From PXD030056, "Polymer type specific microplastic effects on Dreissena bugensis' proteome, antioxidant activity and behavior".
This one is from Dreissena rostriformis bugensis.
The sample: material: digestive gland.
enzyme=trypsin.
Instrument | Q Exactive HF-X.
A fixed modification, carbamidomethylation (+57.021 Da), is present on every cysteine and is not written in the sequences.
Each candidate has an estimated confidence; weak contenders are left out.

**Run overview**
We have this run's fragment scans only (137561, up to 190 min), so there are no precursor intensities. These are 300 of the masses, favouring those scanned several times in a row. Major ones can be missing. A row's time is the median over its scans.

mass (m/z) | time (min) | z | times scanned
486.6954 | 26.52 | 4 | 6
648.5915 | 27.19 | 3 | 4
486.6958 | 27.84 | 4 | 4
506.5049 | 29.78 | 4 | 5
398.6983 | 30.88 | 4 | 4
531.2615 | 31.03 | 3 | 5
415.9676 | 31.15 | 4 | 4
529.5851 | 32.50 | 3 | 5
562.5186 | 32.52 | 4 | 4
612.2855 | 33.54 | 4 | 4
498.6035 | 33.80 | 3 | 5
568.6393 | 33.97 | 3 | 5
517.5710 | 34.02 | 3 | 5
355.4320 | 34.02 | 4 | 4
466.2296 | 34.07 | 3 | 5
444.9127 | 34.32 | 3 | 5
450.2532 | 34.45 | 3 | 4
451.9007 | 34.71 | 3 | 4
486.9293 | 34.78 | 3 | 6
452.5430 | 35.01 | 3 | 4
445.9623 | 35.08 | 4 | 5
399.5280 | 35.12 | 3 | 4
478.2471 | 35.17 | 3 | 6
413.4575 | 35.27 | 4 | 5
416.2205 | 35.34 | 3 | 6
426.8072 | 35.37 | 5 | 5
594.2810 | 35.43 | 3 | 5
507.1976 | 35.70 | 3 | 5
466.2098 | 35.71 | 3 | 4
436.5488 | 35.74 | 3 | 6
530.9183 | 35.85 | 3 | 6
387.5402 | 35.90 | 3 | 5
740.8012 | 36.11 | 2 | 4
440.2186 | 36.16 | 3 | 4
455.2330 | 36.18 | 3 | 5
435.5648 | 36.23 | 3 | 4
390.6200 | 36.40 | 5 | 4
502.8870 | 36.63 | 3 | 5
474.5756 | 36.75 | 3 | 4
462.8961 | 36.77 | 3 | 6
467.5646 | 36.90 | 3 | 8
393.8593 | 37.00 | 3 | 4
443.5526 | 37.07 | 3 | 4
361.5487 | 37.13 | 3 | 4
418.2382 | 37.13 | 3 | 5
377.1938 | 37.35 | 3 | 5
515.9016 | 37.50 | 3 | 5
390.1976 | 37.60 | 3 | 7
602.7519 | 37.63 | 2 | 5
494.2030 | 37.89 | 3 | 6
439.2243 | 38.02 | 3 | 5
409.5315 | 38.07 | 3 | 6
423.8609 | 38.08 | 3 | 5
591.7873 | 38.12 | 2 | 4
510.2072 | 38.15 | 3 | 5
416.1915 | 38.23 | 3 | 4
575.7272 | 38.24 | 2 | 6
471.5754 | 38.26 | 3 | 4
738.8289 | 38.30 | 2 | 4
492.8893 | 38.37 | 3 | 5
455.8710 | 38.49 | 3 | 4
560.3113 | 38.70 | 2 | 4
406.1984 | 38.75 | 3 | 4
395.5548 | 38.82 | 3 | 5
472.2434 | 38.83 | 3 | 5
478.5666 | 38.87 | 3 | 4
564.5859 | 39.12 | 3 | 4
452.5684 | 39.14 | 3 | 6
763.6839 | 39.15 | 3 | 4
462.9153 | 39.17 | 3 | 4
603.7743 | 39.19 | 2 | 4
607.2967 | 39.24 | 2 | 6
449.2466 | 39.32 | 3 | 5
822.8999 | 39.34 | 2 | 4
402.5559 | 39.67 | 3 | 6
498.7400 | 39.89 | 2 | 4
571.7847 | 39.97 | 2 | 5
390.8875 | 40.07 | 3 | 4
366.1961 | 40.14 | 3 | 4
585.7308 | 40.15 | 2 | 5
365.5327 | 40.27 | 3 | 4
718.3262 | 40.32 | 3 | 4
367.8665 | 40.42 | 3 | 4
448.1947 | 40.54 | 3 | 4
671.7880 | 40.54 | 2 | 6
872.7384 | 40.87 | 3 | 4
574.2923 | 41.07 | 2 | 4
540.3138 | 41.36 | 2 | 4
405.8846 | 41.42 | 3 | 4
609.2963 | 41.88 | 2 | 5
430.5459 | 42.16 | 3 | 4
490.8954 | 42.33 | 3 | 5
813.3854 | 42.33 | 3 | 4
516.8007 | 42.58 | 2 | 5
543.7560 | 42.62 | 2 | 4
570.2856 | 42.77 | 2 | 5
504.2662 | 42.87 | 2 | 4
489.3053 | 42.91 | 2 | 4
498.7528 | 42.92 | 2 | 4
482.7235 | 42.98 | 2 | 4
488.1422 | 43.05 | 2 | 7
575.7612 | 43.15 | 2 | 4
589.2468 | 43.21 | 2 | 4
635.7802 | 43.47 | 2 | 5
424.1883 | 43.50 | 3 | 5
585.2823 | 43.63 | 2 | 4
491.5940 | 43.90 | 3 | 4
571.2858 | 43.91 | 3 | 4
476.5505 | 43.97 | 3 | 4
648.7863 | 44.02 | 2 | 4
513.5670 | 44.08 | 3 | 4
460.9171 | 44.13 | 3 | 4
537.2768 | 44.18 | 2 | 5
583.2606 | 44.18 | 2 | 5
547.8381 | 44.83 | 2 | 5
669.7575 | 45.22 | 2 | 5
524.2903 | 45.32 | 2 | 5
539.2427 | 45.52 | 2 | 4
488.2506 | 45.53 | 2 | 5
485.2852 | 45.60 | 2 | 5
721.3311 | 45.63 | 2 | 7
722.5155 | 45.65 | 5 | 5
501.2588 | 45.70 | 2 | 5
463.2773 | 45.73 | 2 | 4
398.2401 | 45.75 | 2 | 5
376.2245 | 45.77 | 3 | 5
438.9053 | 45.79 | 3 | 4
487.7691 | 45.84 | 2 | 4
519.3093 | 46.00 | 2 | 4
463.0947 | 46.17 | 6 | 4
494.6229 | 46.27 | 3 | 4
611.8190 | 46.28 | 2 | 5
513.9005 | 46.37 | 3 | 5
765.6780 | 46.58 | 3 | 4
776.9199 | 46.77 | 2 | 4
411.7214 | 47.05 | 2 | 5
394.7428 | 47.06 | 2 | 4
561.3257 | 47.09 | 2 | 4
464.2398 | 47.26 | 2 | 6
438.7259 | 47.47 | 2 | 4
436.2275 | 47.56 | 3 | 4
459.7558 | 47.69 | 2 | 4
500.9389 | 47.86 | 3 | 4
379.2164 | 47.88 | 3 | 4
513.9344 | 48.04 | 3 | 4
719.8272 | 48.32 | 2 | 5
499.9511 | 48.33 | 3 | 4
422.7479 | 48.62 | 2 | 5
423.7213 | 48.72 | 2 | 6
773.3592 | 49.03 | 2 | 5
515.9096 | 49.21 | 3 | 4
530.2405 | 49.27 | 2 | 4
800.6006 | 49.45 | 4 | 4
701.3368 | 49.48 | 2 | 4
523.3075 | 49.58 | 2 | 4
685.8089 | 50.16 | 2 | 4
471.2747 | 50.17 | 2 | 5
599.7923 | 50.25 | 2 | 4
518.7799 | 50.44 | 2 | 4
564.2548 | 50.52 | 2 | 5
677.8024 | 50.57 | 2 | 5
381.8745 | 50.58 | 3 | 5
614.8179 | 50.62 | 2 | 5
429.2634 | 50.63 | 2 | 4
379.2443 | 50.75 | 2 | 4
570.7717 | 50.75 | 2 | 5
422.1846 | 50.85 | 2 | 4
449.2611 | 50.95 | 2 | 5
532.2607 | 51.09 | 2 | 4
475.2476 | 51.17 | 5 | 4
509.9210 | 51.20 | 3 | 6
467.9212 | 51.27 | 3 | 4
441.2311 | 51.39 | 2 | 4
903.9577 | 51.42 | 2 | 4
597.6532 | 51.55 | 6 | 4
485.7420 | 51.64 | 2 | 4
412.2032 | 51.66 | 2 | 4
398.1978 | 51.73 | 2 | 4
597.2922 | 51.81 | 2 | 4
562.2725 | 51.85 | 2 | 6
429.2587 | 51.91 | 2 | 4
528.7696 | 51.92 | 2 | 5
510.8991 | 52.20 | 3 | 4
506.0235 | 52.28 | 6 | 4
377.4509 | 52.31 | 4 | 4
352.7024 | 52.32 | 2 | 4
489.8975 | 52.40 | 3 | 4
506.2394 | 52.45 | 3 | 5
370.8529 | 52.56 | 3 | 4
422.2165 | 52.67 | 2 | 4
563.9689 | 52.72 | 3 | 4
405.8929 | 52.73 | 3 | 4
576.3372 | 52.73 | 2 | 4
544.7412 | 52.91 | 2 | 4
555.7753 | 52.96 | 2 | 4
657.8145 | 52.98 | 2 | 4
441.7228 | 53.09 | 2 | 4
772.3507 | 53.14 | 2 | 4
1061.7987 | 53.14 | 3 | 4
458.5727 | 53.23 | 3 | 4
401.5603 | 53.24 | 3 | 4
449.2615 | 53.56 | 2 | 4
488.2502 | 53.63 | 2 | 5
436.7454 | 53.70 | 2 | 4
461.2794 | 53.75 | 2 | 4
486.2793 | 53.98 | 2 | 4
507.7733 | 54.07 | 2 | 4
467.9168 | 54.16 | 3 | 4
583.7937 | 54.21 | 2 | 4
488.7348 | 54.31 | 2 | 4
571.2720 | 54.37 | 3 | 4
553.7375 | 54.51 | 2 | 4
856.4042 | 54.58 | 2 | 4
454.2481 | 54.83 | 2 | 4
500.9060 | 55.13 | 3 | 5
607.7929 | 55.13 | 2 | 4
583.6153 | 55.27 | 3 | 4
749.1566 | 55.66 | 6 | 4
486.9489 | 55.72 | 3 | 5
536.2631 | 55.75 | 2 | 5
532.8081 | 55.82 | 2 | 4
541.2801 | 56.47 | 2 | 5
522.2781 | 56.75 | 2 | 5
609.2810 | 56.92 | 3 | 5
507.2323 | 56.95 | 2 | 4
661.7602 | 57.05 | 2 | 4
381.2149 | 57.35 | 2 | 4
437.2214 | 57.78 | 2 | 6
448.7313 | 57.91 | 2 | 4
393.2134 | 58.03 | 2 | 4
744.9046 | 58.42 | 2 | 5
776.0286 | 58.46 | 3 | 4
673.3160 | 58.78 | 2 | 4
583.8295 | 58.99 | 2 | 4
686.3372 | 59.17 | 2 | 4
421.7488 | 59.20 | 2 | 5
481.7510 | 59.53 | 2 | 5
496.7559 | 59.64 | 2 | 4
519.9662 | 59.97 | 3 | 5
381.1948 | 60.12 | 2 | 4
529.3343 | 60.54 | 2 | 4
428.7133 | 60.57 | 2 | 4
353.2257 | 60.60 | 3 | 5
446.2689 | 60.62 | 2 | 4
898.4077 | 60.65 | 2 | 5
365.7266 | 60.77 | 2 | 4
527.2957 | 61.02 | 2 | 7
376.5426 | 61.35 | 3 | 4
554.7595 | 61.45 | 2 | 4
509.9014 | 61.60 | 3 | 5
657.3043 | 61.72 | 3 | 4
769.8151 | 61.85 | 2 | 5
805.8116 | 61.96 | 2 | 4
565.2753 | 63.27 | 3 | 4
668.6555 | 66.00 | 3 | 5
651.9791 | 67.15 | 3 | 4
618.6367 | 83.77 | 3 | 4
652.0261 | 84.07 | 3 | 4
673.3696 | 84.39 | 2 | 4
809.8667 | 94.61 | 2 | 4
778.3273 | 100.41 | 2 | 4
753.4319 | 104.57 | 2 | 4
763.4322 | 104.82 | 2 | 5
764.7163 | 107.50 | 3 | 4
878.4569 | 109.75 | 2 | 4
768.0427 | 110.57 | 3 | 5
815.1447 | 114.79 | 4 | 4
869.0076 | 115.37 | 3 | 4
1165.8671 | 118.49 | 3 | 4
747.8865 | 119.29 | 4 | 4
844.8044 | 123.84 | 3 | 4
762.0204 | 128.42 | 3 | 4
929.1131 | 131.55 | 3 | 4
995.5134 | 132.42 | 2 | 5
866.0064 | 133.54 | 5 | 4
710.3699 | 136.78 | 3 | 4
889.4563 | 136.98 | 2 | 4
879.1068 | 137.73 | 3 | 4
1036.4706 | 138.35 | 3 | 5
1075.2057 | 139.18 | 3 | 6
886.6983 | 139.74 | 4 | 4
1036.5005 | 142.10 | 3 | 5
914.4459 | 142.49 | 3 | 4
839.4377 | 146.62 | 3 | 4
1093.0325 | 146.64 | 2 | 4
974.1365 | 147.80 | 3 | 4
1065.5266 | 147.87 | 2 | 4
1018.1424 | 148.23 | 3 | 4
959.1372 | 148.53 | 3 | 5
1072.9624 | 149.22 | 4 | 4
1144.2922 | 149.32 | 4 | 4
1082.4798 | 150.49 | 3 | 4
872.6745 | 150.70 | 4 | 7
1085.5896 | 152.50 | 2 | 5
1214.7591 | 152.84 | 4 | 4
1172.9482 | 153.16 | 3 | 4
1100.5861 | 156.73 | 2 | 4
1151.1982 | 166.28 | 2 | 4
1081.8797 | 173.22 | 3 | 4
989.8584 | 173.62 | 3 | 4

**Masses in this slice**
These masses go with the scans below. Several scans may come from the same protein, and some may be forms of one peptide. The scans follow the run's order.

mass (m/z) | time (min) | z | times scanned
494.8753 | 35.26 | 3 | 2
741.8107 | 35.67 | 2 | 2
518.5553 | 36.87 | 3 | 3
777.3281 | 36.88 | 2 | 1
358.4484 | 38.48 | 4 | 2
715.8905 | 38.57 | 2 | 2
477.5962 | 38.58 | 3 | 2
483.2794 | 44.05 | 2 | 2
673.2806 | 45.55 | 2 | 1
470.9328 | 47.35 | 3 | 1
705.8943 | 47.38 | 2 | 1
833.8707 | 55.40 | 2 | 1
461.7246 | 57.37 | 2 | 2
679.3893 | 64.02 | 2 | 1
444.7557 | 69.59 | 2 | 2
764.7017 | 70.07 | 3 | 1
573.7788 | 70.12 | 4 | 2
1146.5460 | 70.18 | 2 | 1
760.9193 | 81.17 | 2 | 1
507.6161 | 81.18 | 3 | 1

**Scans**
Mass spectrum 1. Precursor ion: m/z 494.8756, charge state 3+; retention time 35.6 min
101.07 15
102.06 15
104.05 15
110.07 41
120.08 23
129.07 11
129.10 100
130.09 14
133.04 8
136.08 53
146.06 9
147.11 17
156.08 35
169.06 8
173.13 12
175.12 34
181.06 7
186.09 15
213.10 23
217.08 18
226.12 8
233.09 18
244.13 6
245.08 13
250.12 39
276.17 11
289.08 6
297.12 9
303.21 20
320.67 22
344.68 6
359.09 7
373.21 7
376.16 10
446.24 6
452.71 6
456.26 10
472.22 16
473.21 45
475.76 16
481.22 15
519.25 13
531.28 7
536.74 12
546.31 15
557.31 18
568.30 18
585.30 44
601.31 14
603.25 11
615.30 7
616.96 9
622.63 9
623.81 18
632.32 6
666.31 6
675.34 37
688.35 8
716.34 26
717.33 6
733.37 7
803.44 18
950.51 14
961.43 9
Proposed peptide: NYDEGTSDKPYGH
Confidence: 99%
Protein: 60S ribosomal protein L27 (DPMN_064641, A0A9D4CDY1, Dreissena polymorpha)
Assigned peaks: {"y1": 156.08, "y2": 213.10, "y3": 376.16, "y4": 473.21, "y5": 601.31, "y6": 716.34, "y8²⁺": 452.71, "y9": 961.43, "y9²⁺": 481.22, "y11²⁺": 603.25, "y9-H2O²⁺": 472.22, "y10-H2O²⁺": 536.74, "a2": 250.12, "internal-KPYG": 446.24, "imm. E": 102.06, "imm. H": 110.07, "imm. Y": 136.08}

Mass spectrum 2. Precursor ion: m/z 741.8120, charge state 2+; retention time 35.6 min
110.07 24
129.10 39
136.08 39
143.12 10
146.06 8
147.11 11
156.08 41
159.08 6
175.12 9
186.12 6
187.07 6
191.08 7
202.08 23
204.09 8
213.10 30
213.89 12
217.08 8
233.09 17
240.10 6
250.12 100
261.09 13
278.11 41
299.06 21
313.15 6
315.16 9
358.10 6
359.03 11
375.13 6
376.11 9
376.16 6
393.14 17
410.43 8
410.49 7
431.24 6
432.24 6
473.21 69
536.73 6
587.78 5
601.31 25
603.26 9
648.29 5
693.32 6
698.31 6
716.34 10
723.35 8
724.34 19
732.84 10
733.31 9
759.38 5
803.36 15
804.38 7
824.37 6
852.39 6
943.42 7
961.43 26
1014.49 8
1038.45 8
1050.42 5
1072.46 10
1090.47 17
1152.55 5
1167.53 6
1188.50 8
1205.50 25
The same neutral mass as scan 1, in a different charge state and at about the same time. Shared peaks include scan 1's y1, y2, y3, y4, y5, y6, y9 and y11²⁺.
Proposed peptide: NYDEGTSDKPYGH
Confidence: 99%
Protein: 60S ribosomal protein L27 (DPMN_064641, A0A9D4CDY1, Dreissena polymorpha)
Assigned peaks: {"y1": 156.08, "y2": 213.10, "y3": 376.16, "y4": 473.21, "y5": 601.31, "y6": 716.34, "y7": 803.36, "y9": 961.43, "y10": 1090.47, "y11": 1205.50, "y11²⁺": 603.26, "b2": 278.11, "b3": 393.14, "y6-H2O": 698.31, "y9-H2O": 943.42, "y10-H2O": 1072.46, "y10-H2O²⁺": 536.73, "y11-NH3": 1188.50, "b2-NH3": 261.09, "b3-H2O": 375.13, "b3-NH3": 376.11, "a2": 250.12, "internal-GT": 159.08, "internal-EG": 187.07, "imm. H": 110.07, "imm. Y": 136.08}

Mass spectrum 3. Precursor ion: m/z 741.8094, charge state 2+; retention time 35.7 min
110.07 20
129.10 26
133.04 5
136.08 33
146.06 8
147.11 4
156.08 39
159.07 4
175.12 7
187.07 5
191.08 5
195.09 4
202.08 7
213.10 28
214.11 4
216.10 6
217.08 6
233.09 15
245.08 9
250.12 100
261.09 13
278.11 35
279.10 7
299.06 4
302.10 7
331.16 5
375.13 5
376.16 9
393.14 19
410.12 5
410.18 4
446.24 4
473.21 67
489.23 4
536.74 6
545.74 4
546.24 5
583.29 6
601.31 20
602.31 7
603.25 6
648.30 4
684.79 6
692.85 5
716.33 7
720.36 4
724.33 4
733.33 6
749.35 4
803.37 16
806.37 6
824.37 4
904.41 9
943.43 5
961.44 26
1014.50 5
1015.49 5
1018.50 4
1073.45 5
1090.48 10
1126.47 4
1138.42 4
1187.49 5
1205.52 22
The same neutral mass as scan 1, in a different charge state and at about the same time. Recurring here: scan 1's y1, y2, y3, y4, y5, y6, y9 and y11²⁺.
Proposed peptide: NYDEGTSDKPYGH
Confidence: 99%
Protein: 60S ribosomal protein L27 (DPMN_064641, A0A9D4CDY1, Dreissena polymorpha)
Assigned peaks: {"y1": 156.08, "y2": 213.10, "y3": 376.16, "y4": 473.21, "y5": 601.31, "y6": 716.33, "y7": 803.37, "y8": 904.41, "y9": 961.44, "y10": 1090.48, "y10²⁺": 545.74, "y11": 1205.52, "y11²⁺": 603.25, "y12²⁺": 684.79, "b2": 278.11, "b3": 393.14, "y2-H2O": 195.09, "y9-H2O": 943.43, "y10-NH3": 1073.45, "y10-H2O²⁺": 536.74, "y11-H2O": 1187.49, "b2-NH3": 261.09, "b3-H2O": 375.13, "a2": 250.12, "internal-GT": 159.07, "internal-EG": 187.07, "internal-DE-CO": 217.08, "internal-DE": 245.08, "internal-YD": 279.10, "internal-DEG": 302.10, "internal-SDK": 331.16, "internal-KPYG": 446.24, "imm. H": 110.07, "imm. Y": 136.08, "y10²⁺+i": 546.24}

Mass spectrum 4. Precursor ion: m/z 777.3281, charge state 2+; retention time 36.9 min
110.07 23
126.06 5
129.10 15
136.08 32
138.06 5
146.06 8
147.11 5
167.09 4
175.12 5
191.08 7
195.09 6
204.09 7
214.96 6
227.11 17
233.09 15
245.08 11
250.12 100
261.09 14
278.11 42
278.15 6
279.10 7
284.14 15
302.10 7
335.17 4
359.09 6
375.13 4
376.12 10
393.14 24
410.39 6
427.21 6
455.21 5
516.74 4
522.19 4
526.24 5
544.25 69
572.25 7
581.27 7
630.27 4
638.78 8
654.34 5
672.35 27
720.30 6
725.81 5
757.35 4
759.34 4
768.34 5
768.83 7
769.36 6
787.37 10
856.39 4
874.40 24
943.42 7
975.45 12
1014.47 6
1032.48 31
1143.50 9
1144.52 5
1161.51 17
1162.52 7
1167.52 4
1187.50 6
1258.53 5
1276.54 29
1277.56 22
Against scan 2, this peptide measures about 71.03 Da heavier. Shared peaks include that scan's b2 and b3. Shifted by that mass: that scan's y1 to 227.11 (y2 here), y2 to 284.14 (y3 here), y4 to 544.25 (y5 here), y5 to 672.35 (y6 here), y6 to 787.37 (y7 here).
Proposed peptide: NYDEGTSDKPYGHA
Confidence: 99%
Protein: 60S ribosomal protein L27 (DPMN_064641, A0A9D4CDY1, Dreissena polymorpha)
Assigned peaks: {"y2": 227.11, "y3": 284.14, "y5": 544.25, "y6": 672.35, "y7": 787.37, "y8": 874.40, "y9": 975.45, "y10": 1032.48, "y10²⁺": 516.74, "y11": 1161.51, "y11²⁺": 581.27, "y12": 1276.54, "y12²⁺": 638.78, "y13²⁺": 720.30, "b2": 278.11, "b3": 393.14, "b4": 522.19, "y7-H2O": 769.36, "y8-H2O": 856.39, "y10-H2O": 1014.47, "y11-H2O": 1143.50, "y11-H2O²⁺": 572.25, "y12-H2O": 1258.53, "y12-NH3²⁺": 630.27, "b2-NH3": 261.09, "b3-H2O": 375.13, "b3-NH3": 376.12, "a2": 250.12, "precursor-NH3²⁺": 768.83, "internal-GH-CO": 167.09, "internal-GH": 195.09, "internal-DE": 245.08, "internal-YD": 279.10, "internal-DEG": 302.10, "internal-PYGH": 455.21, "imm. H": 110.07, "imm. Y": 136.08}

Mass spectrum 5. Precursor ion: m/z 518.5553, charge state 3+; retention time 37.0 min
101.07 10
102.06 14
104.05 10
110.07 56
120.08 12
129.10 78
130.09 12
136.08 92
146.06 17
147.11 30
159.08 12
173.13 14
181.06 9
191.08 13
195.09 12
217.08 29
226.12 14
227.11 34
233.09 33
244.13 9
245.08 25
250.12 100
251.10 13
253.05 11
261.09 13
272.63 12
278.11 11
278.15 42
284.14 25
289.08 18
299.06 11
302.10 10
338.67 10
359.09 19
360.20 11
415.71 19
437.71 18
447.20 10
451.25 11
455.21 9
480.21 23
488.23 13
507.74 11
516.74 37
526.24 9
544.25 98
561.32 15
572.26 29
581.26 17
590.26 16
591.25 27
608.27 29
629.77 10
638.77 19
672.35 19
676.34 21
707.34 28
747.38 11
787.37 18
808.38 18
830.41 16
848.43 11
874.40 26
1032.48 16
The same neutral mass as scan 4, at another charge and at about the same time. The peaks in common include scan 4's y5, y6, y7, y8, y10, y10²⁺, y11²⁺ and y12²⁺.
Proposed peptide: NYDEGTSDKPYGHA
Confidence: 99%
Protein: 60S ribosomal protein L27 (DPMN_064641, A0A9D4CDY1, Dreissena polymorpha)
Assigned peaks: {"y2": 227.11, "y3": 284.14, "y4": 447.20, "y5": 544.25, "y5²⁺": 272.63, "y6": 672.35, "y7": 787.37, "y8": 874.40, "y8²⁺": 437.71, "y9²⁺": 488.23, "y10": 1032.48, "y10²⁺": 516.74, "y11²⁺": 581.26, "y12²⁺": 638.77, "b2": 278.11, "y10-H2O²⁺": 507.74, "y11-H2O²⁺": 572.26, "y12-H2O²⁺": 629.77, "b2-NH3": 261.09, "a2": 250.12, "internal-GT": 159.08, "internal-GH": 195.09, "internal-DE-CO": 217.08, "internal-DK": 244.13, "internal-DE": 245.08, "internal-DEG": 302.10, "internal-PYGH": 455.21, "imm. E": 102.06, "imm. H": 110.07, "imm. Y": 136.08}

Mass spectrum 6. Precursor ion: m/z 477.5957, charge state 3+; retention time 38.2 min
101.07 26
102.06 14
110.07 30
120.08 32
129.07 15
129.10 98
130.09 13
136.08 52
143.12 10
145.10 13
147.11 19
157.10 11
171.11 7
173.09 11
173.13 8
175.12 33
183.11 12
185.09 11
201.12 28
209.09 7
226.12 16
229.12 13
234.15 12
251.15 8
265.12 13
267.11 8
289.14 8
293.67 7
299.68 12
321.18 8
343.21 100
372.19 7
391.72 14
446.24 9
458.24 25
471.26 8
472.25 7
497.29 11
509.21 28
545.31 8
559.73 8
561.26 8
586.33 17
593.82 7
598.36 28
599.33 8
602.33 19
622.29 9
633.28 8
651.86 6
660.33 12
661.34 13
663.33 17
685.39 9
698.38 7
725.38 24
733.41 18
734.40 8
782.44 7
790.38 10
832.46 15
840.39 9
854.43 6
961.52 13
Proposed peptide: GAVNKEVFKDPAR
Confidence: 99%
Protein: 60S ribosomal protein L27 (DPMN_064641, A0A9D4CDY1, Dreissena polymorpha)
Assigned peaks: {"y1": 175.12, "y3": 343.21, "y4": 458.24, "y5": 586.33, "y5²⁺": 293.67, "y6": 733.41, "y7": 832.46, "y8": 961.52, "y9²⁺": 545.31, "y10²⁺": 602.33, "y11²⁺": 651.86, "b2": 129.07, "b7": 698.38, "y8-H2O²⁺": 472.25, "y10-NH3²⁺": 593.82, "a2": 101.07, "internal-NKE": 372.19, "internal-VNKE": 471.26, "imm. E": 102.06, "imm. F": 120.08}

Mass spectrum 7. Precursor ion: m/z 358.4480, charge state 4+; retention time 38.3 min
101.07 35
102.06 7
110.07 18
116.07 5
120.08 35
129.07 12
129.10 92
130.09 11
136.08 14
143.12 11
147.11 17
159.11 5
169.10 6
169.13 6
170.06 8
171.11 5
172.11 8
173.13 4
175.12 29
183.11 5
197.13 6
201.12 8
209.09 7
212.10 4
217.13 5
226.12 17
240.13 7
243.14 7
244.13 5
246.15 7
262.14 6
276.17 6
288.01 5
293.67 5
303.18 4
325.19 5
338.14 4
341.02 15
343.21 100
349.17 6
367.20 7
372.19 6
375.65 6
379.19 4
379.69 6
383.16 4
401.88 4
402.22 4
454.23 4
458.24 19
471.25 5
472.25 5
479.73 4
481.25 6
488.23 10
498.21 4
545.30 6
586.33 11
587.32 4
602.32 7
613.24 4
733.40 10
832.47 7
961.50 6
The same neutral mass as scan 6, at another charge and at about the same time. The peaks in common include that scan's y4, y5, y5²⁺, y6, y7, y8, y9²⁺ and y10²⁺.
Proposed peptide: GAVNKEVFKDPAR
Confidence: 99%
Protein: 60S ribosomal protein L27 (DPMN_064641, A0A9D4CDY1, Dreissena polymorpha)
Assigned peaks: {"y1": 175.12, "y2": 246.15, "y3": 343.21, "y3²⁺": 172.11, "y4": 458.24, "y5": 586.33, "y5²⁺": 293.67, "y6": 733.40, "y6²⁺": 367.20, "y7": 832.47, "y8": 961.50, "y8²⁺": 481.25, "y9²⁺": 545.30, "y10²⁺": 602.32, "y10³⁺": 401.88, "b2": 129.07, "y8-H2O²⁺": 472.25, "a2": 101.07, "internal-AV-CO": 143.12, "internal-PA": 169.10, "internal-AV": 171.11, "internal-NK": 243.14, "internal-KD": 244.13, "internal-FK": 276.17, "internal-NKE": 372.19, "internal-VNKE": 471.25, "imm. E": 102.06, "imm. F": 120.08, "y10³⁺+i": 402.22}

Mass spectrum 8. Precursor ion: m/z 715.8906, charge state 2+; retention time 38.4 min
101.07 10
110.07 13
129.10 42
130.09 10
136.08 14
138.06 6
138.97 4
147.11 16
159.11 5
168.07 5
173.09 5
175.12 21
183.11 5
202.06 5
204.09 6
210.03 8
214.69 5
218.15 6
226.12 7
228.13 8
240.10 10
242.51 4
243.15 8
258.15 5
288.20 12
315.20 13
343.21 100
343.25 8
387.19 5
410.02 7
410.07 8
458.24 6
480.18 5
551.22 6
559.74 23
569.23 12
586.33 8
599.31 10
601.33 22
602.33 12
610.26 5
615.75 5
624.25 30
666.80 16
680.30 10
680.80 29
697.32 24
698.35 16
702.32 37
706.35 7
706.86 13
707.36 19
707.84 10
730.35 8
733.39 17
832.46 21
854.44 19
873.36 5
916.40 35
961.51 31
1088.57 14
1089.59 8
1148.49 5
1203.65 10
Same neutral mass as scan 6, at another charge and at about the same time. Recurring here: that scan's y1, y3, y4, y5, y6, y7, y8 and y10²⁺.
Proposed peptide: GAVNKEVFKDPAR
Confidence: 99%
Protein: 60S ribosomal protein L27 (DPMN_064641, A0A9D4CDY1, Dreissena polymorpha)
Assigned peaks: {"y1": 175.12, "y3": 343.21, "y4": 458.24, "y5": 586.33, "y6": 733.39, "y7": 832.46, "y8": 961.51, "y9": 1089.59, "y10": 1203.65, "y10²⁺": 602.33, "b3": 228.13, "b6": 599.31, "b10": 1088.57, "a2": 101.07}

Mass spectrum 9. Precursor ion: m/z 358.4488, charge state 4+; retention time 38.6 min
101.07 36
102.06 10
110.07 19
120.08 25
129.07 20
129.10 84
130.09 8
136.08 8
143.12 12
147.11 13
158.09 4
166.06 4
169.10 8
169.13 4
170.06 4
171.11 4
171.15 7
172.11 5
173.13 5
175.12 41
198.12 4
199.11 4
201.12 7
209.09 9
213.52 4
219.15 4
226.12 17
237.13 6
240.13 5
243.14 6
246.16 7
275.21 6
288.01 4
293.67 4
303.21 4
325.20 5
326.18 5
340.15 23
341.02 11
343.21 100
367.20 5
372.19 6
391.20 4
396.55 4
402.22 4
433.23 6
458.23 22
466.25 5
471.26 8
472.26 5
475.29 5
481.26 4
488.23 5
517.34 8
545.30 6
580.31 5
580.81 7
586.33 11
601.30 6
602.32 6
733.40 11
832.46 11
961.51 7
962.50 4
Same neutral mass as scan 8, at another charge and at about the same time. Shared peaks include that scan's y1, y3, y4, y5, y6, y7, y8 and y10²⁺.
Proposed peptide: GAVNKEVFKDPAR
Confidence: 99%
Protein: 60S ribosomal protein L27 (DPMN_064641, A0A9D4CDY1, Dreissena polymorpha)
Assigned peaks: {"y1": 175.12, "y2": 246.16, "y3": 343.21, "y3²⁺": 172.11, "y4": 458.23, "y5": 586.33, "y5²⁺": 293.67, "y6": 733.40, "y6²⁺": 367.20, "y7": 832.46, "y8": 961.51, "y8²⁺": 481.26, "y9²⁺": 545.30, "y10²⁺": 602.32, "b2": 129.07, "y1-NH3": 158.09, "y3-H2O": 325.20, "y3-NH3": 326.18, "y8-H2O²⁺": 472.26, "a2": 101.07, "internal-AV-CO": 143.12, "internal-PA": 169.10, "internal-AV": 171.11, "internal-NK": 243.14, "internal-NKE": 372.19, "internal-FKD": 391.20, "internal-VNKE": 471.26, "imm. E": 102.06, "imm. F": 120.08}

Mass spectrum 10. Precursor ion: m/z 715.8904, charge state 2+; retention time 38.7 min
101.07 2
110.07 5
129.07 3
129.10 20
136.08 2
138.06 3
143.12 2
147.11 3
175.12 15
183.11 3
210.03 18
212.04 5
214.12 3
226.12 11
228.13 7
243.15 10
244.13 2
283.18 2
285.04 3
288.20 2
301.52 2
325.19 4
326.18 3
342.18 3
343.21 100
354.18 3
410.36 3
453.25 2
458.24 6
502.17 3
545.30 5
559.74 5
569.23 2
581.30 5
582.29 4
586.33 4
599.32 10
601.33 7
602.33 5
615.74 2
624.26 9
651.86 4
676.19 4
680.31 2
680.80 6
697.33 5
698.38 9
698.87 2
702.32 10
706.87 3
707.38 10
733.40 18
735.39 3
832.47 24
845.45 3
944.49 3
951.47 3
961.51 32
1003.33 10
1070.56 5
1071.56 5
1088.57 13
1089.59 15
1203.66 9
The same neutral mass as scan 9, at another charge and at about the same time. Shared peaks include that scan's y3, y4, y5, y6, y7, y8, y9²⁺ and y10²⁺.
Proposed peptide: GAVNKEVFKDPAR
Confidence: 99%
Protein: 60S ribosomal protein L27 (DPMN_064641, A0A9D4CDY1, Dreissena polymorpha)
Assigned peaks: {"y1": 175.12, "y3": 343.21, "y4": 458.24, "y5": 586.33, "y6": 733.40, "y7": 832.47, "y8": 961.51, "y9²⁺": 545.30, "y10²⁺": 602.33, "y11²⁺": 651.86, "b2": 129.07, "b3": 228.13, "b4": 342.18, "b6": 599.32, "b7": 698.38, "b8": 845.45, "b10": 1088.57, "y3-NH3": 326.18, "y8-NH3": 944.49, "b5-NH3": 453.25, "b6-NH3": 582.29, "b10-H2O": 1070.56, "b10-NH3": 1071.56, "a2": 101.07, "precursor-NH3²⁺": 707.38, "internal-VN": 214.12, "internal-NK": 243.15, "internal-KD": 244.13}

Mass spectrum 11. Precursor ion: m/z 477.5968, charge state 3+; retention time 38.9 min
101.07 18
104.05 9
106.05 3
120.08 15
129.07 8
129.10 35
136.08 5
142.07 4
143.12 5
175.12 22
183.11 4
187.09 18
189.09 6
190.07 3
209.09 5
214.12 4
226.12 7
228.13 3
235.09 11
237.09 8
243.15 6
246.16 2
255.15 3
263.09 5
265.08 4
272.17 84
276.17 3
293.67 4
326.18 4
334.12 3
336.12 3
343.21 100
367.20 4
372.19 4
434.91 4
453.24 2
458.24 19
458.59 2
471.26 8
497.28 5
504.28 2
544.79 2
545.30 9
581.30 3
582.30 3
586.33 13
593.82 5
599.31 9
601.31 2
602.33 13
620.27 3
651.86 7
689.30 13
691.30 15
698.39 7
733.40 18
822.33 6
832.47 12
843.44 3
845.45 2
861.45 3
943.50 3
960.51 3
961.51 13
The same neutral mass as scan 8, at another charge. Recurring here: scan 8's y1, y3, y4, y5, y6, y7, y8 and y10²⁺.
Proposed peptide: GAVNKEVFKDPAR
Confidence: 99%
Protein: 60S ribosomal protein L27 (DPMN_064641, A0A9D4CDY1, Dreissena polymorpha)
Assigned peaks: {"y1": 175.12, "y2": 246.16, "y3": 343.21, "y4": 458.24, "y5": 586.33, "y5²⁺": 293.67, "y6": 733.40, "y6²⁺": 367.20, "y7": 832.47, "y8": 961.51, "y9²⁺": 545.30, "y10²⁺": 602.33, "y11²⁺": 651.86, "y11³⁺": 434.91, "y12³⁺": 458.59, "b2": 129.07, "b3": 228.13, "b6": 599.31, "b7": 698.39, "b8": 845.45, "b10²⁺": 544.79, "y3-NH3": 326.18, "y8-H2O": 943.50, "y10-NH3²⁺": 593.82, "b5-NH3": 453.24, "b6-H2O": 581.30, "a2": 101.07, "internal-VN": 214.12, "internal-NK": 243.15, "internal-FK": 276.17, "internal-NKE": 372.19, "internal-VNKE": 471.26, "internal-KEVF": 504.28, "imm. F": 120.08}

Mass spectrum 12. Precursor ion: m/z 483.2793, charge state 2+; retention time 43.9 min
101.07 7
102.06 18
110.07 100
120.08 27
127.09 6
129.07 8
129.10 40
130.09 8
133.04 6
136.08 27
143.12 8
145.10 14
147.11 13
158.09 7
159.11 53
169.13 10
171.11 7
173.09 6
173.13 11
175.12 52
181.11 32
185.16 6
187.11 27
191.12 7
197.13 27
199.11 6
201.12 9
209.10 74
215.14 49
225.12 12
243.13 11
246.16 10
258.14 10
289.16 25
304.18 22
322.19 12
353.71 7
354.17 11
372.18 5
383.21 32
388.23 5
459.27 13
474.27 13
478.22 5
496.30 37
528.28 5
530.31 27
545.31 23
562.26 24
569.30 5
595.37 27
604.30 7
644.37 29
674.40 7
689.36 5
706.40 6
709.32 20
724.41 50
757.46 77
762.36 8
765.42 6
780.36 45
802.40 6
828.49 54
Proposed peptide: HALVAGIER
Confidence: 99%
Protein: 60S ribosomal protein L27 (DPMN_064641, A0A9D4CDY1, Dreissena polymorpha)
Assigned peaks: {"y1": 175.12, "y5": 545.31, "y6": 644.37, "y7": 757.46, "y8": 828.49, "b2": 209.10, "b3": 322.19, "y1-NH3": 158.09, "y5-NH3": 528.28, "b3-H2O": 304.18, "a2": 181.11, "imm. E": 102.06, "imm. H": 110.07}

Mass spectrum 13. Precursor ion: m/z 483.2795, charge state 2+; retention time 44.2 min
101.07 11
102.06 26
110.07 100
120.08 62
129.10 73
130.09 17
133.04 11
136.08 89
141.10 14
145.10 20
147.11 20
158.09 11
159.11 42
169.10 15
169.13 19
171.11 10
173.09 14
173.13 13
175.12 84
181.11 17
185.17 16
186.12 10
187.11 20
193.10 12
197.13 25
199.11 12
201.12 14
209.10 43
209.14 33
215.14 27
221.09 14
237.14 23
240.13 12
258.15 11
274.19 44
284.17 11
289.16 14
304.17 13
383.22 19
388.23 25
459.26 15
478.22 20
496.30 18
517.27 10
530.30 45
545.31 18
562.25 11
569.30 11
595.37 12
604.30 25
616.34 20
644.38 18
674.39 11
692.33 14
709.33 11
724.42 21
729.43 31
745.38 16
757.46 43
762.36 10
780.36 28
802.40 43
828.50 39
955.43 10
Same precursor as scan 12 and at about the same time. Shared peaks include scan 12's b2, y1, y5, y6, y7 and y8.
Proposed peptide: HALVAGIER
Confidence: 99%
Protein: 60S ribosomal protein L27 (DPMN_064641, A0A9D4CDY1, Dreissena polymorpha)
Assigned peaks: {"y1": 175.12, "y5": 545.31, "y6": 644.38, "y7": 757.46, "y8": 828.50, "b2": 209.10, "y1-NH3": 158.09, "a2": 181.11, "imm. E": 102.06, "imm. H": 110.07}

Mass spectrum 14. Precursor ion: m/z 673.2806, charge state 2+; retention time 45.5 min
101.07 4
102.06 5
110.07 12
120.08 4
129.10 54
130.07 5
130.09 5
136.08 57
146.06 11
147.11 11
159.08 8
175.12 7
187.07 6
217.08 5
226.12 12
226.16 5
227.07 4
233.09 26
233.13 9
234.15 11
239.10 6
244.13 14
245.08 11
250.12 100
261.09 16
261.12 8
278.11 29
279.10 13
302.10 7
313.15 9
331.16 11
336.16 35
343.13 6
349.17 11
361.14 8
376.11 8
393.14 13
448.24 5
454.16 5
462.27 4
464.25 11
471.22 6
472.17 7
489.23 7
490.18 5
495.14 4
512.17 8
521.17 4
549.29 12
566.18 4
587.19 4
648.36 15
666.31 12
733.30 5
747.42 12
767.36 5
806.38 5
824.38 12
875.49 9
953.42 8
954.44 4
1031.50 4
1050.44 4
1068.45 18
Against scan 3, the neutral mass is about 137.06 Da lighter. Recurring here: that scan's b2 and b3. Shifted by that mass: that scan's y3 to 239.10 (y2 here), y4 to 336.16 (y3 here), y5 to 464.25 (y4 here), y7 to 666.31 (y6 here), y8 to 767.36 (y7 here).
Proposed peptide: NYDEGTSDKPYG
Confidence: 99%
Protein: 60S ribosomal protein L27 (DPMN_064641, A0A9D4CDY1, Dreissena polymorpha)
Assigned peaks: {"y2": 239.10, "y3": 336.16, "y4": 464.25, "y6": 666.31, "y7": 767.36, "y8": 824.38, "y9": 953.42, "y10": 1068.45, "b2": 278.11, "b3": 393.14, "y8-H2O": 806.38, "y10-H2O": 1050.44, "b2-NH3": 261.09, "b3-NH3": 376.11, "a2": 250.12, "internal-GT": 159.08, "internal-EG": 187.07, "internal-DE-CO": 217.08, "internal-KP": 226.16, "internal-DE-H2O": 227.07, "internal-PY-CO": 233.13, "internal-DK": 244.13, "internal-DE": 245.08, "internal-PY": 261.12, "internal-YD": 279.10, "internal-DEG": 302.10, "internal-SDK-H2O": 313.15, "internal-SDK": 331.16, "internal-GTSD": 361.14, "imm. E": 102.06, "imm. Y": 136.08}

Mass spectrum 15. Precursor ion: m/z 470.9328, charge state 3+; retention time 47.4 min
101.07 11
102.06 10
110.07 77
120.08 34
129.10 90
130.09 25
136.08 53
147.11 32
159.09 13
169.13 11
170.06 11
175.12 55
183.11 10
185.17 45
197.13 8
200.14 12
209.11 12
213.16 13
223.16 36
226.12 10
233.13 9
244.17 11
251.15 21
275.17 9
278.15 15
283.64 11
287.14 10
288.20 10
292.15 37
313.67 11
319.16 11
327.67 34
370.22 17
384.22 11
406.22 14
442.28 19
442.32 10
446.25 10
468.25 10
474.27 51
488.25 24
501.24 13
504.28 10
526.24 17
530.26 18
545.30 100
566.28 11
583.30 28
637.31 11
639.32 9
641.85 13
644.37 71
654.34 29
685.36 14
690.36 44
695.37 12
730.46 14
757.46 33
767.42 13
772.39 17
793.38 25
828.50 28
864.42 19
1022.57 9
Relative to scan 13, this peptide measures about 445.23 Da heavier. Recurring here: scan 13's y1, y5, y6, y7 and y8. Moved by the same mass: that scan's b2 to 654.34 (b6 here).
Proposed peptide: KPYGHALVAGIER
Confidence: 99%
Protein: 60S ribosomal protein L27 (DPMN_064641, A0A9D4CDY1, Dreissena polymorpha)
Assigned peaks: {"y1": 175.12, "y4": 474.27, "y5": 545.30, "y6": 644.37, "y7": 757.46, "y8": 828.50, "y10": 1022.57, "y12²⁺": 641.85, "b5": 583.30, "b5²⁺": 292.15, "b6": 654.34, "b6²⁺": 327.67, "b7": 767.42, "b7²⁺": 384.22, "y2-NH3": 287.14, "b5-NH3": 566.28, "b5-NH3²⁺": 283.64, "b6-NH3": 637.31, "b6-NH3²⁺": 319.16, "internal-LV-CO": 185.17, "internal-LV": 213.16, "internal-PYGHA": 526.24, "internal-PYGHAL": 639.32, "imm. E": 102.06, "imm. H": 110.07, "imm. Y": 136.08}

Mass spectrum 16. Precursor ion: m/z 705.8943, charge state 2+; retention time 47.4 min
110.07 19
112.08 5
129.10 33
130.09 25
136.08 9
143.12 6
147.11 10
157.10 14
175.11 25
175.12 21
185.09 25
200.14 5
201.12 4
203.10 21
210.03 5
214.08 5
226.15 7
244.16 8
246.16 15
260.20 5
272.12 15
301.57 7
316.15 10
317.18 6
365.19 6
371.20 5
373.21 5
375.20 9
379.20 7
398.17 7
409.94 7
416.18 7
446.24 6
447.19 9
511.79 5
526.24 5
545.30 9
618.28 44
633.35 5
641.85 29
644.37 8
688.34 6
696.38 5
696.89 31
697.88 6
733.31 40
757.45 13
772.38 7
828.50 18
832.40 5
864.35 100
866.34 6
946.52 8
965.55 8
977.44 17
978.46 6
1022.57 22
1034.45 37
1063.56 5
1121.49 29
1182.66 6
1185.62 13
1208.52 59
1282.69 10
Same neutral mass as scan 15, in a different charge state and at about the same time. Recurring here: scan 15's y1, y5, y6, y7, y8, y10 and y12²⁺.
Proposed peptide: KPYGHALVAGIER
Confidence: 99%
Protein: 60S ribosomal protein L27 (DPMN_064641, A0A9D4CDY1, Dreissena polymorpha)
Assigned peaks: {"y1": 175.12, "y5": 545.30, "y6": 644.37, "y7": 757.45, "y8": 828.50, "y9": 965.55, "y10": 1022.57, "y10²⁺": 511.79, "y11": 1185.62, "y12": 1282.69, "y12²⁺": 641.85, "b2": 226.15, "b4": 446.24, "b3-H2O": 371.20, "precursor-H2O²⁺": 696.89, "internal-PYGHA": 526.24, "imm. H": 110.07, "imm. Y": 136.08}

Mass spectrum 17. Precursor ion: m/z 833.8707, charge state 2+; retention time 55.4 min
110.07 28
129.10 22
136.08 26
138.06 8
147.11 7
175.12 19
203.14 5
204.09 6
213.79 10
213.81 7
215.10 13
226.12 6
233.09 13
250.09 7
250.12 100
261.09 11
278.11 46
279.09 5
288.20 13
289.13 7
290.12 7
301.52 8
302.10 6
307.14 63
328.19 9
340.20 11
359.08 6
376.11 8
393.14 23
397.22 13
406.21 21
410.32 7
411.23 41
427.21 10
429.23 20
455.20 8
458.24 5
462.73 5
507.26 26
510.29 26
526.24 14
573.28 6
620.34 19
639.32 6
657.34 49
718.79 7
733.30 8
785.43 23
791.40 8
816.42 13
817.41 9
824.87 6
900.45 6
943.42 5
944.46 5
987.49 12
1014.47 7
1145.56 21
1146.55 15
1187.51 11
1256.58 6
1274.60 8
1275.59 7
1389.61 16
Relative to scan 5, this peptide measures about 113.08 Da heavier. Recurring here: that scan's b2. Moved by the same mass: that scan's y2 to 340.20 (y3 here), y3 to 397.22 (y4 here), y5 to 657.34 (y6 here), y6 to 785.43 (y7 here), y7 to 900.45 (y8 here).
Proposed peptide: NYDEGTSDKPYGHAL
Confidence: 99%
Protein: 60S ribosomal protein L27 (DPMN_064641, A0A9D4CDY1, Dreissena polymorpha)
Assigned peaks: {"y2": 203.14, "y3": 340.20, "y4": 397.22, "y6": 657.34, "y7": 785.43, "y8": 900.45, "y9": 987.49, "y11": 1145.56, "y11²⁺": 573.28, "y12": 1274.60, "y13": 1389.61, "b2": 278.11, "b3": 393.14, "y12-H2O": 1256.58, "b2-NH3": 261.09, "b3-NH3": 376.11, "a2": 250.12, "precursor-H2O²⁺": 824.87, "internal-DEG": 302.10, "internal-PYGH": 455.20, "internal-PYGHA": 526.24, "imm. H": 110.07, "imm. Y": 136.08}

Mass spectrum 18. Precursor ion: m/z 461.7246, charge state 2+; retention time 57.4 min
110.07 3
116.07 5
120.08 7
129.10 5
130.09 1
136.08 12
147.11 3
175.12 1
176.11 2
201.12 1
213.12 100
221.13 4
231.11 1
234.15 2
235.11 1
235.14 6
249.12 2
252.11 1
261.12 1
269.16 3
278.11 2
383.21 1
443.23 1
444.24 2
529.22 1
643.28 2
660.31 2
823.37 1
Proposed peptide: VYNYNHL
Confidence: 80%
Protein: 60S ribosomal protein L27 (DPMN_064641, A0A9D4CDY1, Dreissena polymorpha), if the peptide is right
Assigned peaks: {"y2": 269.16, "y3": 383.21, "y5": 660.31, "y6": 823.37, "y5-NH3": 643.28, "a2": 235.14, "imm. H": 110.07, "imm. Y": 136.08}

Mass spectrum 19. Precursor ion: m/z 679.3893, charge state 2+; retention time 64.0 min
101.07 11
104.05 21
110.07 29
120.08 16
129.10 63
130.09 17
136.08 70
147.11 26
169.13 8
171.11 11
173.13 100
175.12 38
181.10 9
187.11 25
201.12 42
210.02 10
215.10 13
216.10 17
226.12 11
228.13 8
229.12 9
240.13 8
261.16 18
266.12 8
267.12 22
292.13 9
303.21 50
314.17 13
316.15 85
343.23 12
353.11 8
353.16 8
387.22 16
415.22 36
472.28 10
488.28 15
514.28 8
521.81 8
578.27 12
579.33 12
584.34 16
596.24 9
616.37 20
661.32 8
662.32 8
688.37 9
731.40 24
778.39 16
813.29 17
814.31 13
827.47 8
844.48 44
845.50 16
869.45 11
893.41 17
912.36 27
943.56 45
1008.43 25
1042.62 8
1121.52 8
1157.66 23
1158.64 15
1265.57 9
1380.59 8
Proposed peptide: SIDVVLDKGAVNK
Confidence: 99%
Protein: 60S ribosomal protein L27 (DPMN_064641, A0A9D4CDY1, Dreissena polymorpha)
Assigned peaks: {"y1": 147.11, "y2": 261.16, "y5": 488.28, "y6": 616.37, "y7": 731.40, "y8": 844.48, "y9": 943.56, "y9²⁺": 472.28, "y10": 1042.62, "y10²⁺": 521.81, "y11": 1157.66, "y11²⁺": 579.33, "b2": 201.12, "b3": 316.15, "b4": 415.22, "b5": 514.28, "y1-H2O": 129.10, "y1-NH3": 130.09, "y8-NH3": 827.47, "a2": 173.13, "a4": 387.22, "internal-AV": 171.11, "internal-DV-CO": 187.11, "internal-DV": 215.10, "internal-GAV": 228.13, "internal-ID": 229.12, "internal-DVV": 314.17}

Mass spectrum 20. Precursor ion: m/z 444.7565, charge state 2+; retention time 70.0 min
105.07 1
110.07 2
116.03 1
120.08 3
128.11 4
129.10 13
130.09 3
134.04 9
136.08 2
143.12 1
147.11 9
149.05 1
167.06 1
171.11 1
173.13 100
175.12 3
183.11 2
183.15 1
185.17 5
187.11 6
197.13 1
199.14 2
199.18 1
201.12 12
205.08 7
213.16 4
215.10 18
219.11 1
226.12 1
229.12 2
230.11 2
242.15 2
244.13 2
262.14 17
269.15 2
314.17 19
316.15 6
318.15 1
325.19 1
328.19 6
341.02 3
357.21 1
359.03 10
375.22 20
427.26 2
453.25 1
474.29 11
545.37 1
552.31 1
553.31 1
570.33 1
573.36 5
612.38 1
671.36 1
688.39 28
Relative to scan 19, the neutral mass is about 469.27 Da lighter. Recurring here: scan 19's b2, b3 and y1. Moved by the same mass: that scan's y7 to 262.14 (y2 here), y8 to 375.22 (y3 here), y9 to 474.29 (y4 here), y10 to 573.36 (y5 here), y11 to 688.39 (y6 here).
Proposed peptide: SIDVVLDK
Confidence: 99%
Protein: 60S ribosomal protein L27 (DPMN_064641, A0A9D4CDY1, Dreissena polymorpha)
Assigned peaks: {"y1": 147.11, "y2": 262.14, "y3": 375.22, "y4": 474.29, "y5": 573.36, "y6": 688.39, "b2": 201.12, "b3": 316.15, "y1-H2O": 129.10, "y1-NH3": 130.09, "y2-H2O": 244.13, "y3-H2O": 357.21, "y6-NH3": 671.36, "b2-H2O": 183.11, "a2": 173.13, "internal-VL-CO": 185.17, "internal-DV-CO": 187.11, "internal-VV": 199.14, "internal-VL": 213.16, "internal-DV": 215.10, "internal-ID": 229.12, "internal-DVV": 314.17, "internal-IDV": 328.19, "internal-IDVV": 427.26}

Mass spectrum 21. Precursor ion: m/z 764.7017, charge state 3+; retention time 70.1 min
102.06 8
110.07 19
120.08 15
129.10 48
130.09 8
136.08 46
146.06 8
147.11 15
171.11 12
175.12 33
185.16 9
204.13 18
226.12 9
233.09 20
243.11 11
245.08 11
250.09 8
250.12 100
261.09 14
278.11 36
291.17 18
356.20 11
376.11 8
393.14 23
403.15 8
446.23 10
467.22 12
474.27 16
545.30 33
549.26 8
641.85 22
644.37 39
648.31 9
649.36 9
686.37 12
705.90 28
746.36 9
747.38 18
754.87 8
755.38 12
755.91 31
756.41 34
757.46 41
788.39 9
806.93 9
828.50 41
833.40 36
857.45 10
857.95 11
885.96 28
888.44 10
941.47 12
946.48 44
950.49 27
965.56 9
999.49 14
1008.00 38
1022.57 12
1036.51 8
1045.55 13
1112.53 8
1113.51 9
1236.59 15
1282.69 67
Against scan 17, this peptide measures about 625.36 Da heavier. Shared peaks include that scan's b2 and b3. Moved by the same mass, divided by the ion's charge: scan 17's y2 to 828.50 (y8 here), y3 to 965.56 (y9 here), y4 to 1022.57 (y10 here), y6 to 1282.69 (y12 here), y11²⁺ to 885.96 (y17²⁺ here).
Proposed peptide: NYDEGTSDKPYGHALVAGIER
Confidence: 99%
Protein: 60S ribosomal protein L27 (DPMN_064641, A0A9D4CDY1, Dreissena polymorpha)
Assigned peaks: {"y1": 175.12, "y4": 474.27, "y5": 545.30, "y6": 644.37, "y7": 757.46, "y8": 828.50, "y9": 965.56, "y10": 1022.57, "y12": 1282.69, "y12²⁺": 641.85, "y13²⁺": 705.90, "y15²⁺": 806.93, "y16²⁺": 857.45, "y17²⁺": 885.96, "y18²⁺": 950.49, "y19²⁺": 1008.00, "b2": 278.11, "b3": 393.14, "y18-H2O²⁺": 941.47, "y19-NH3²⁺": 999.49, "b2-NH3": 261.09, "b3-NH3": 376.11, "a2": 250.12, "internal-VA": 171.11, "internal-DE": 245.08, "imm. E": 102.06, "imm. H": 110.07, "imm. Y": 136.08, "y16²⁺+i": 857.95}

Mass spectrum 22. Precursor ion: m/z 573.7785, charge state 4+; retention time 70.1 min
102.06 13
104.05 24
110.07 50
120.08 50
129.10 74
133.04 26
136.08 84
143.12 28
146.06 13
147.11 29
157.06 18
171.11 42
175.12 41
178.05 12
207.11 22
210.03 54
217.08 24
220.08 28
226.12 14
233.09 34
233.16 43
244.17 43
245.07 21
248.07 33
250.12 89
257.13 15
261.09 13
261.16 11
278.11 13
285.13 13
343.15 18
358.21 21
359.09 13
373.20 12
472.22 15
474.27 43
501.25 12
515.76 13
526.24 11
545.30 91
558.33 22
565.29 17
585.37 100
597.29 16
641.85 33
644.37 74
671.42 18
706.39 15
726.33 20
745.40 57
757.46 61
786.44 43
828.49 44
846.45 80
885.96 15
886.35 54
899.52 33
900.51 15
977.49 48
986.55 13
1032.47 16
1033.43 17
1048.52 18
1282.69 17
Same neutral mass as scan 21, in a different charge state and at about the same time. Recurring here: scan 21's y4, y5, y6, y7, y8, y12, y12²⁺ and y17²⁺.
Proposed peptide: NYDEGTSDKPYGHALVAGIER
Confidence: 90%
Protein: 60S ribosomal protein L27 (DPMN_064641, A0A9D4CDY1, Dreissena polymorpha)
Assigned peaks: {"y1": 175.12, "y4": 474.27, "y5": 545.30, "y6": 644.37, "y7": 757.46, "y8": 828.49, "y12": 1282.69, "y12²⁺": 641.85, "y17²⁺": 885.96, "b2": 278.11, "b2-NH3": 261.09, "a2": 250.12, "internal-PYGHA": 526.24, "imm. E": 102.06, "imm. H": 110.07, "imm. Y": 136.08}

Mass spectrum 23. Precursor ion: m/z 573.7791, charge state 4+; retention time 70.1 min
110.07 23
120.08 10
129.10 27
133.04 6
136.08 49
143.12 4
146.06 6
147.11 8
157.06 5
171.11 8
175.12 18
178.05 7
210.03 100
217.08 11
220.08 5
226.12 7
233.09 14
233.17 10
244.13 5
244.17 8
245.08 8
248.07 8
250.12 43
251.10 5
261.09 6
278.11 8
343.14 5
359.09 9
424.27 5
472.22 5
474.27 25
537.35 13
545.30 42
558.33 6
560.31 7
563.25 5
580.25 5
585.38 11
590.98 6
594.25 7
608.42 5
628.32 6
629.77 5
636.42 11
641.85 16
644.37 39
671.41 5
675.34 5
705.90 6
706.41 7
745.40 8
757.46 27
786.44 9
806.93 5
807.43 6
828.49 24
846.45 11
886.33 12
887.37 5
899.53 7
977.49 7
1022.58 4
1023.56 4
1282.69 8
Same precursor as scan 22 and at about the same time. Shared peaks include that scan's y1, y4, y5, y6, y7, y8, y12 and y12²⁺.
Proposed peptide: NYDEGTSDKPYGHALVAGIER
Confidence: 99%
Protein: 60S ribosomal protein L27 (DPMN_064641, A0A9D4CDY1, Dreissena polymorpha)
Assigned peaks: {"y1": 175.12, "y4": 474.27, "y5": 545.30, "y6": 644.37, "y7": 757.46, "y8": 828.49, "y10": 1022.58, "y12": 1282.69, "y12²⁺": 641.85, "y13²⁺": 705.90, "y15²⁺": 806.93, "y17³⁺": 590.98, "b2": 278.11, "b2-NH3": 261.09, "a2": 250.12, "internal-VA-CO": 143.12, "internal-VA": 171.11, "internal-DE-CO": 217.08, "internal-DK": 244.13, "internal-DE": 245.08, "imm. H": 110.07, "imm. Y": 136.08, "y13²⁺+i": 706.41, "y15²⁺+i": 807.43}
Probably mixed in: RGPLIVYNQDNGLTR, 3+, precursor 572.65. Ions: b4 424.27, b5 537.35, y5 560.31, b6 636.42, y6 675.34

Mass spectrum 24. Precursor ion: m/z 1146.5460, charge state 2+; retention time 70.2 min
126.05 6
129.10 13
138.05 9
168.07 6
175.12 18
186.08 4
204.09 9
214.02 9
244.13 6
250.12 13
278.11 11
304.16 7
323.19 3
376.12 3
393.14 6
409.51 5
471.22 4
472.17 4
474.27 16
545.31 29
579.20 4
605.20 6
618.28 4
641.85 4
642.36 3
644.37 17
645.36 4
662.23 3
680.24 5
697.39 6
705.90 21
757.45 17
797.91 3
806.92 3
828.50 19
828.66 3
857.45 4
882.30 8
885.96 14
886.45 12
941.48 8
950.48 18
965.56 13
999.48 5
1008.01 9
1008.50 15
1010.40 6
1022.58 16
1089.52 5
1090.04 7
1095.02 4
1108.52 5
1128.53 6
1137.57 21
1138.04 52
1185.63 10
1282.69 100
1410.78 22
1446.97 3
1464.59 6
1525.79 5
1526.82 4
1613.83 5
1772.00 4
The same neutral mass as scan 21, in a different charge state and at about the same time. The peaks in common include scan 21's y12, y12²⁺, y13²⁺, y15²⁺, y16²⁺, y17²⁺, y18²⁺ and y19²⁺.
Proposed peptide: NYDEGTSDKPYGHALVAGIER
Confidence: 99%
Protein: 60S ribosomal protein L27 (DPMN_064641, A0A9D4CDY1, Dreissena polymorpha)
Assigned peaks: {"y1": 175.12, "y2": 304.16, "y4": 474.27, "y5": 545.31, "y6": 644.37, "y7": 757.45, "y8": 828.50, "y9": 965.56, "y10": 1022.58, "y11": 1185.63, "y12": 1282.69, "y12²⁺": 641.85, "y13": 1410.78, "y13²⁺": 705.90, "y14": 1525.79, "y15²⁺": 806.92, "y16²⁺": 857.45, "y17²⁺": 885.96, "y18²⁺": 950.48, "y19²⁺": 1008.01, "y20²⁺": 1089.52, "b2": 278.11, "b3": 393.14, "b5": 579.20, "b6": 680.24, "b8": 882.30, "b9": 1010.40, "b13": 1464.59, "y13-NH3²⁺": 697.39, "y15-H2O²⁺": 797.91, "y18-H2O²⁺": 941.48, "y19-NH3²⁺": 999.48, "b3-NH3": 376.12, "b6-H2O": 662.23, "a2": 250.12, "precursor-H2O²⁺": 1137.57, "precursor-NH3²⁺": 1138.04, "internal-DK": 244.13, "y19²⁺+i": 1008.50}

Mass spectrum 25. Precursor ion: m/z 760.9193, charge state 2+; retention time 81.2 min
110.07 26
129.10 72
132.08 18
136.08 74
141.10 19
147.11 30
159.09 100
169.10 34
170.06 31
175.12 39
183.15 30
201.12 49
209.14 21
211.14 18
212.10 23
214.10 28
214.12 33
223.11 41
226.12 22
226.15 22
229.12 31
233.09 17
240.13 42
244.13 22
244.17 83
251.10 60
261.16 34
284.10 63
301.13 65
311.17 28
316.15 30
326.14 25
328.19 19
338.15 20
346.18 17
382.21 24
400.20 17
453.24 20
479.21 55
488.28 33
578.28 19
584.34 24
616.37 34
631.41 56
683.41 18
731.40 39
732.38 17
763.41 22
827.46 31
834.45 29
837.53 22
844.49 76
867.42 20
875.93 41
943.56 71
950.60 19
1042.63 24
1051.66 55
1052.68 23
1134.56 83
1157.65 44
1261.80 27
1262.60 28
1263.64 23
Against scan 19, this peptide measures about 163.06 Da heavier. Recurring here: that scan's y2, y5, y6, y7, y8, y9, y10 and y11. Moved by the same mass: scan 19's b3 to 479.21 (b4 here), b4 to 578.28 (b5 here).
Proposed peptide: YSIDVVLDKGAVNK
Confidence: 99%
Protein: 60S ribosomal protein L27 (DPMN_064641, A0A9D4CDY1, Dreissena polymorpha)
Assigned peaks: {"y1": 147.11, "y2": 261.16, "y5": 488.28, "y6": 616.37, "y7": 731.40, "y8": 844.49, "y9": 943.56, "y10": 1042.63, "y11": 1157.65, "b2": 251.10, "b4": 479.21, "b5": 578.28, "y1-H2O": 129.10, "y2-NH3": 244.13, "y8-NH3": 827.46, "b2-H2O": 233.09, "b3-H2O": 346.18, "a2": 223.11, "internal-SID": 316.15, "internal-IDV": 328.19, "imm. Y": 136.08}

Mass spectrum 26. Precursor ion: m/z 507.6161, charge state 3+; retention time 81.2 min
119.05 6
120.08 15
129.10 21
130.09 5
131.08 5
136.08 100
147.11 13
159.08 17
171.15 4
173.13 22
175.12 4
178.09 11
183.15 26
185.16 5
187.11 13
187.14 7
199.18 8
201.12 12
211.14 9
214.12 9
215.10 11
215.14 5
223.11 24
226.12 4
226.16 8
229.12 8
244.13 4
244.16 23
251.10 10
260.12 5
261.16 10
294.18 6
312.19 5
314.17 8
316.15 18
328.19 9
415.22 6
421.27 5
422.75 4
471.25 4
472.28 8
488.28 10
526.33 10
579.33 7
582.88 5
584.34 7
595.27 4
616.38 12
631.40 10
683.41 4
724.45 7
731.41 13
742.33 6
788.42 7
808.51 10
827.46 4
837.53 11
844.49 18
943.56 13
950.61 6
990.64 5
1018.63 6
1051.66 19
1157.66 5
The same neutral mass as scan 25, in a different charge state and at about the same time. Shared peaks include that scan's y1, y2, y5, y6, y7, y8, y9 and y11.
Proposed peptide: YSIDVVLDKGAVNK
Confidence: 99%
Protein: 60S ribosomal protein L27 (DPMN_064641, A0A9D4CDY1, Dreissena polymorpha)
Assigned peaks: {"y1": 147.11, "y2": 261.16, "y2²⁺": 131.08, "y5": 488.28, "y6": 616.38, "y7": 731.41, "y8": 844.49, "y8²⁺": 422.75, "y9": 943.56, "y9²⁺": 472.28, "y11": 1157.66, "y11²⁺": 579.33, "b2": 251.10, "y1-H2O": 129.10, "y1-NH3": 130.09, "y2-NH3": 244.13, "y5-NH3": 471.25, "y8-NH3": 827.46, "a2": 223.11, "internal-DVV": 314.17, "internal-SID": 316.15, "internal-IDV": 328.19, "internal-SIDV": 415.22, "imm. Y": 136.08}
Probably mixed in: TGTPITLLNRPIPK, 3+, precursor 507.64. Ions: b2 159.08, y2 244.16, b3 260.12, y6 724.45, y7 837.53, y8 950.61, y9 1051.66

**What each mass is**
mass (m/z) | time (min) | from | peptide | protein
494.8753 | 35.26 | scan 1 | NYDEGTSDKPYGH | 60S ribosomal protein L27 (A0A9D4CDY1)
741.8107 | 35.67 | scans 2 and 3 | NYDEGTSDKPYGH | 60S ribosomal protein L27 (A0A9D4CDY1)
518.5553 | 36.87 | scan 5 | NYDEGTSDKPYGHA | 60S ribosomal protein L27 (A0A9D4CDY1)
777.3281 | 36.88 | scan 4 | NYDEGTSDKPYGHA | 60S ribosomal protein L27 (A0A9D4CDY1)
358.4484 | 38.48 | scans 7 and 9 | GAVNKEVFKDPAR | 60S ribosomal protein L27 (A0A9D4CDY1)
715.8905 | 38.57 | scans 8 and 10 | GAVNKEVFKDPAR | 60S ribosomal protein L27 (A0A9D4CDY1)
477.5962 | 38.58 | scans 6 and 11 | GAVNKEVFKDPAR | 60S ribosomal protein L27 (A0A9D4CDY1)
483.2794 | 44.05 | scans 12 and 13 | HALVAGIER | 60S ribosomal protein L27 (A0A9D4CDY1)
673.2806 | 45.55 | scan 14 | NYDEGTSDKPYG | 60S ribosomal protein L27 (A0A9D4CDY1)
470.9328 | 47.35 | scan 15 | KPYGHALVAGIER | 60S ribosomal protein L27 (A0A9D4CDY1)
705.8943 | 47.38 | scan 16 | KPYGHALVAGIER | 60S ribosomal protein L27 (A0A9D4CDY1)
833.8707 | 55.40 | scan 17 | NYDEGTSDKPYGHAL | 60S ribosomal protein L27 (A0A9D4CDY1)
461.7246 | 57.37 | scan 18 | VYNYNHL (uncertain) | 60S ribosomal protein L27 (A0A9D4CDY1), if the peptide is right
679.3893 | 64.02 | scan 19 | SIDVVLDKGAVNK | 60S ribosomal protein L27 (A0A9D4CDY1)
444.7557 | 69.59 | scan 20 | SIDVVLDK | 60S ribosomal protein L27 (A0A9D4CDY1)
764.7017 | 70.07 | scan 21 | NYDEGTSDKPYGHALVAGIER | 60S ribosomal protein L27 (A0A9D4CDY1)
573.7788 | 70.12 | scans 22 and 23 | NYDEGTSDKPYGHALVAGIER | 60S ribosomal protein L27 (A0A9D4CDY1)
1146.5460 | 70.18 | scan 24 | NYDEGTSDKPYGHALVAGIER | 60S ribosomal protein L27 (A0A9D4CDY1)
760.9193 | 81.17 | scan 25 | YSIDVVLDKGAVNK | 60S ribosomal protein L27 (A0A9D4CDY1)
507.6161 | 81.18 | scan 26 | YSIDVVLDKGAVNK | 60S ribosomal protein L27 (A0A9D4CDY1)

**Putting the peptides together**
- Scans 1, 2, 3, 4, 5, 6, 7, 8, 9, 10, 11, 12, 13, 14, 15, 16, 17, 19, 20, 21, 22, 23, 24, 25 and 26: 11 peptides of 60S ribosomal protein L27 (DPMN_064641, A0A9D4CDY1, Dreissena polymorpha). These scans cover residues 28-48 and 85-106 of its 136 residues. Scan 18 may belong here too.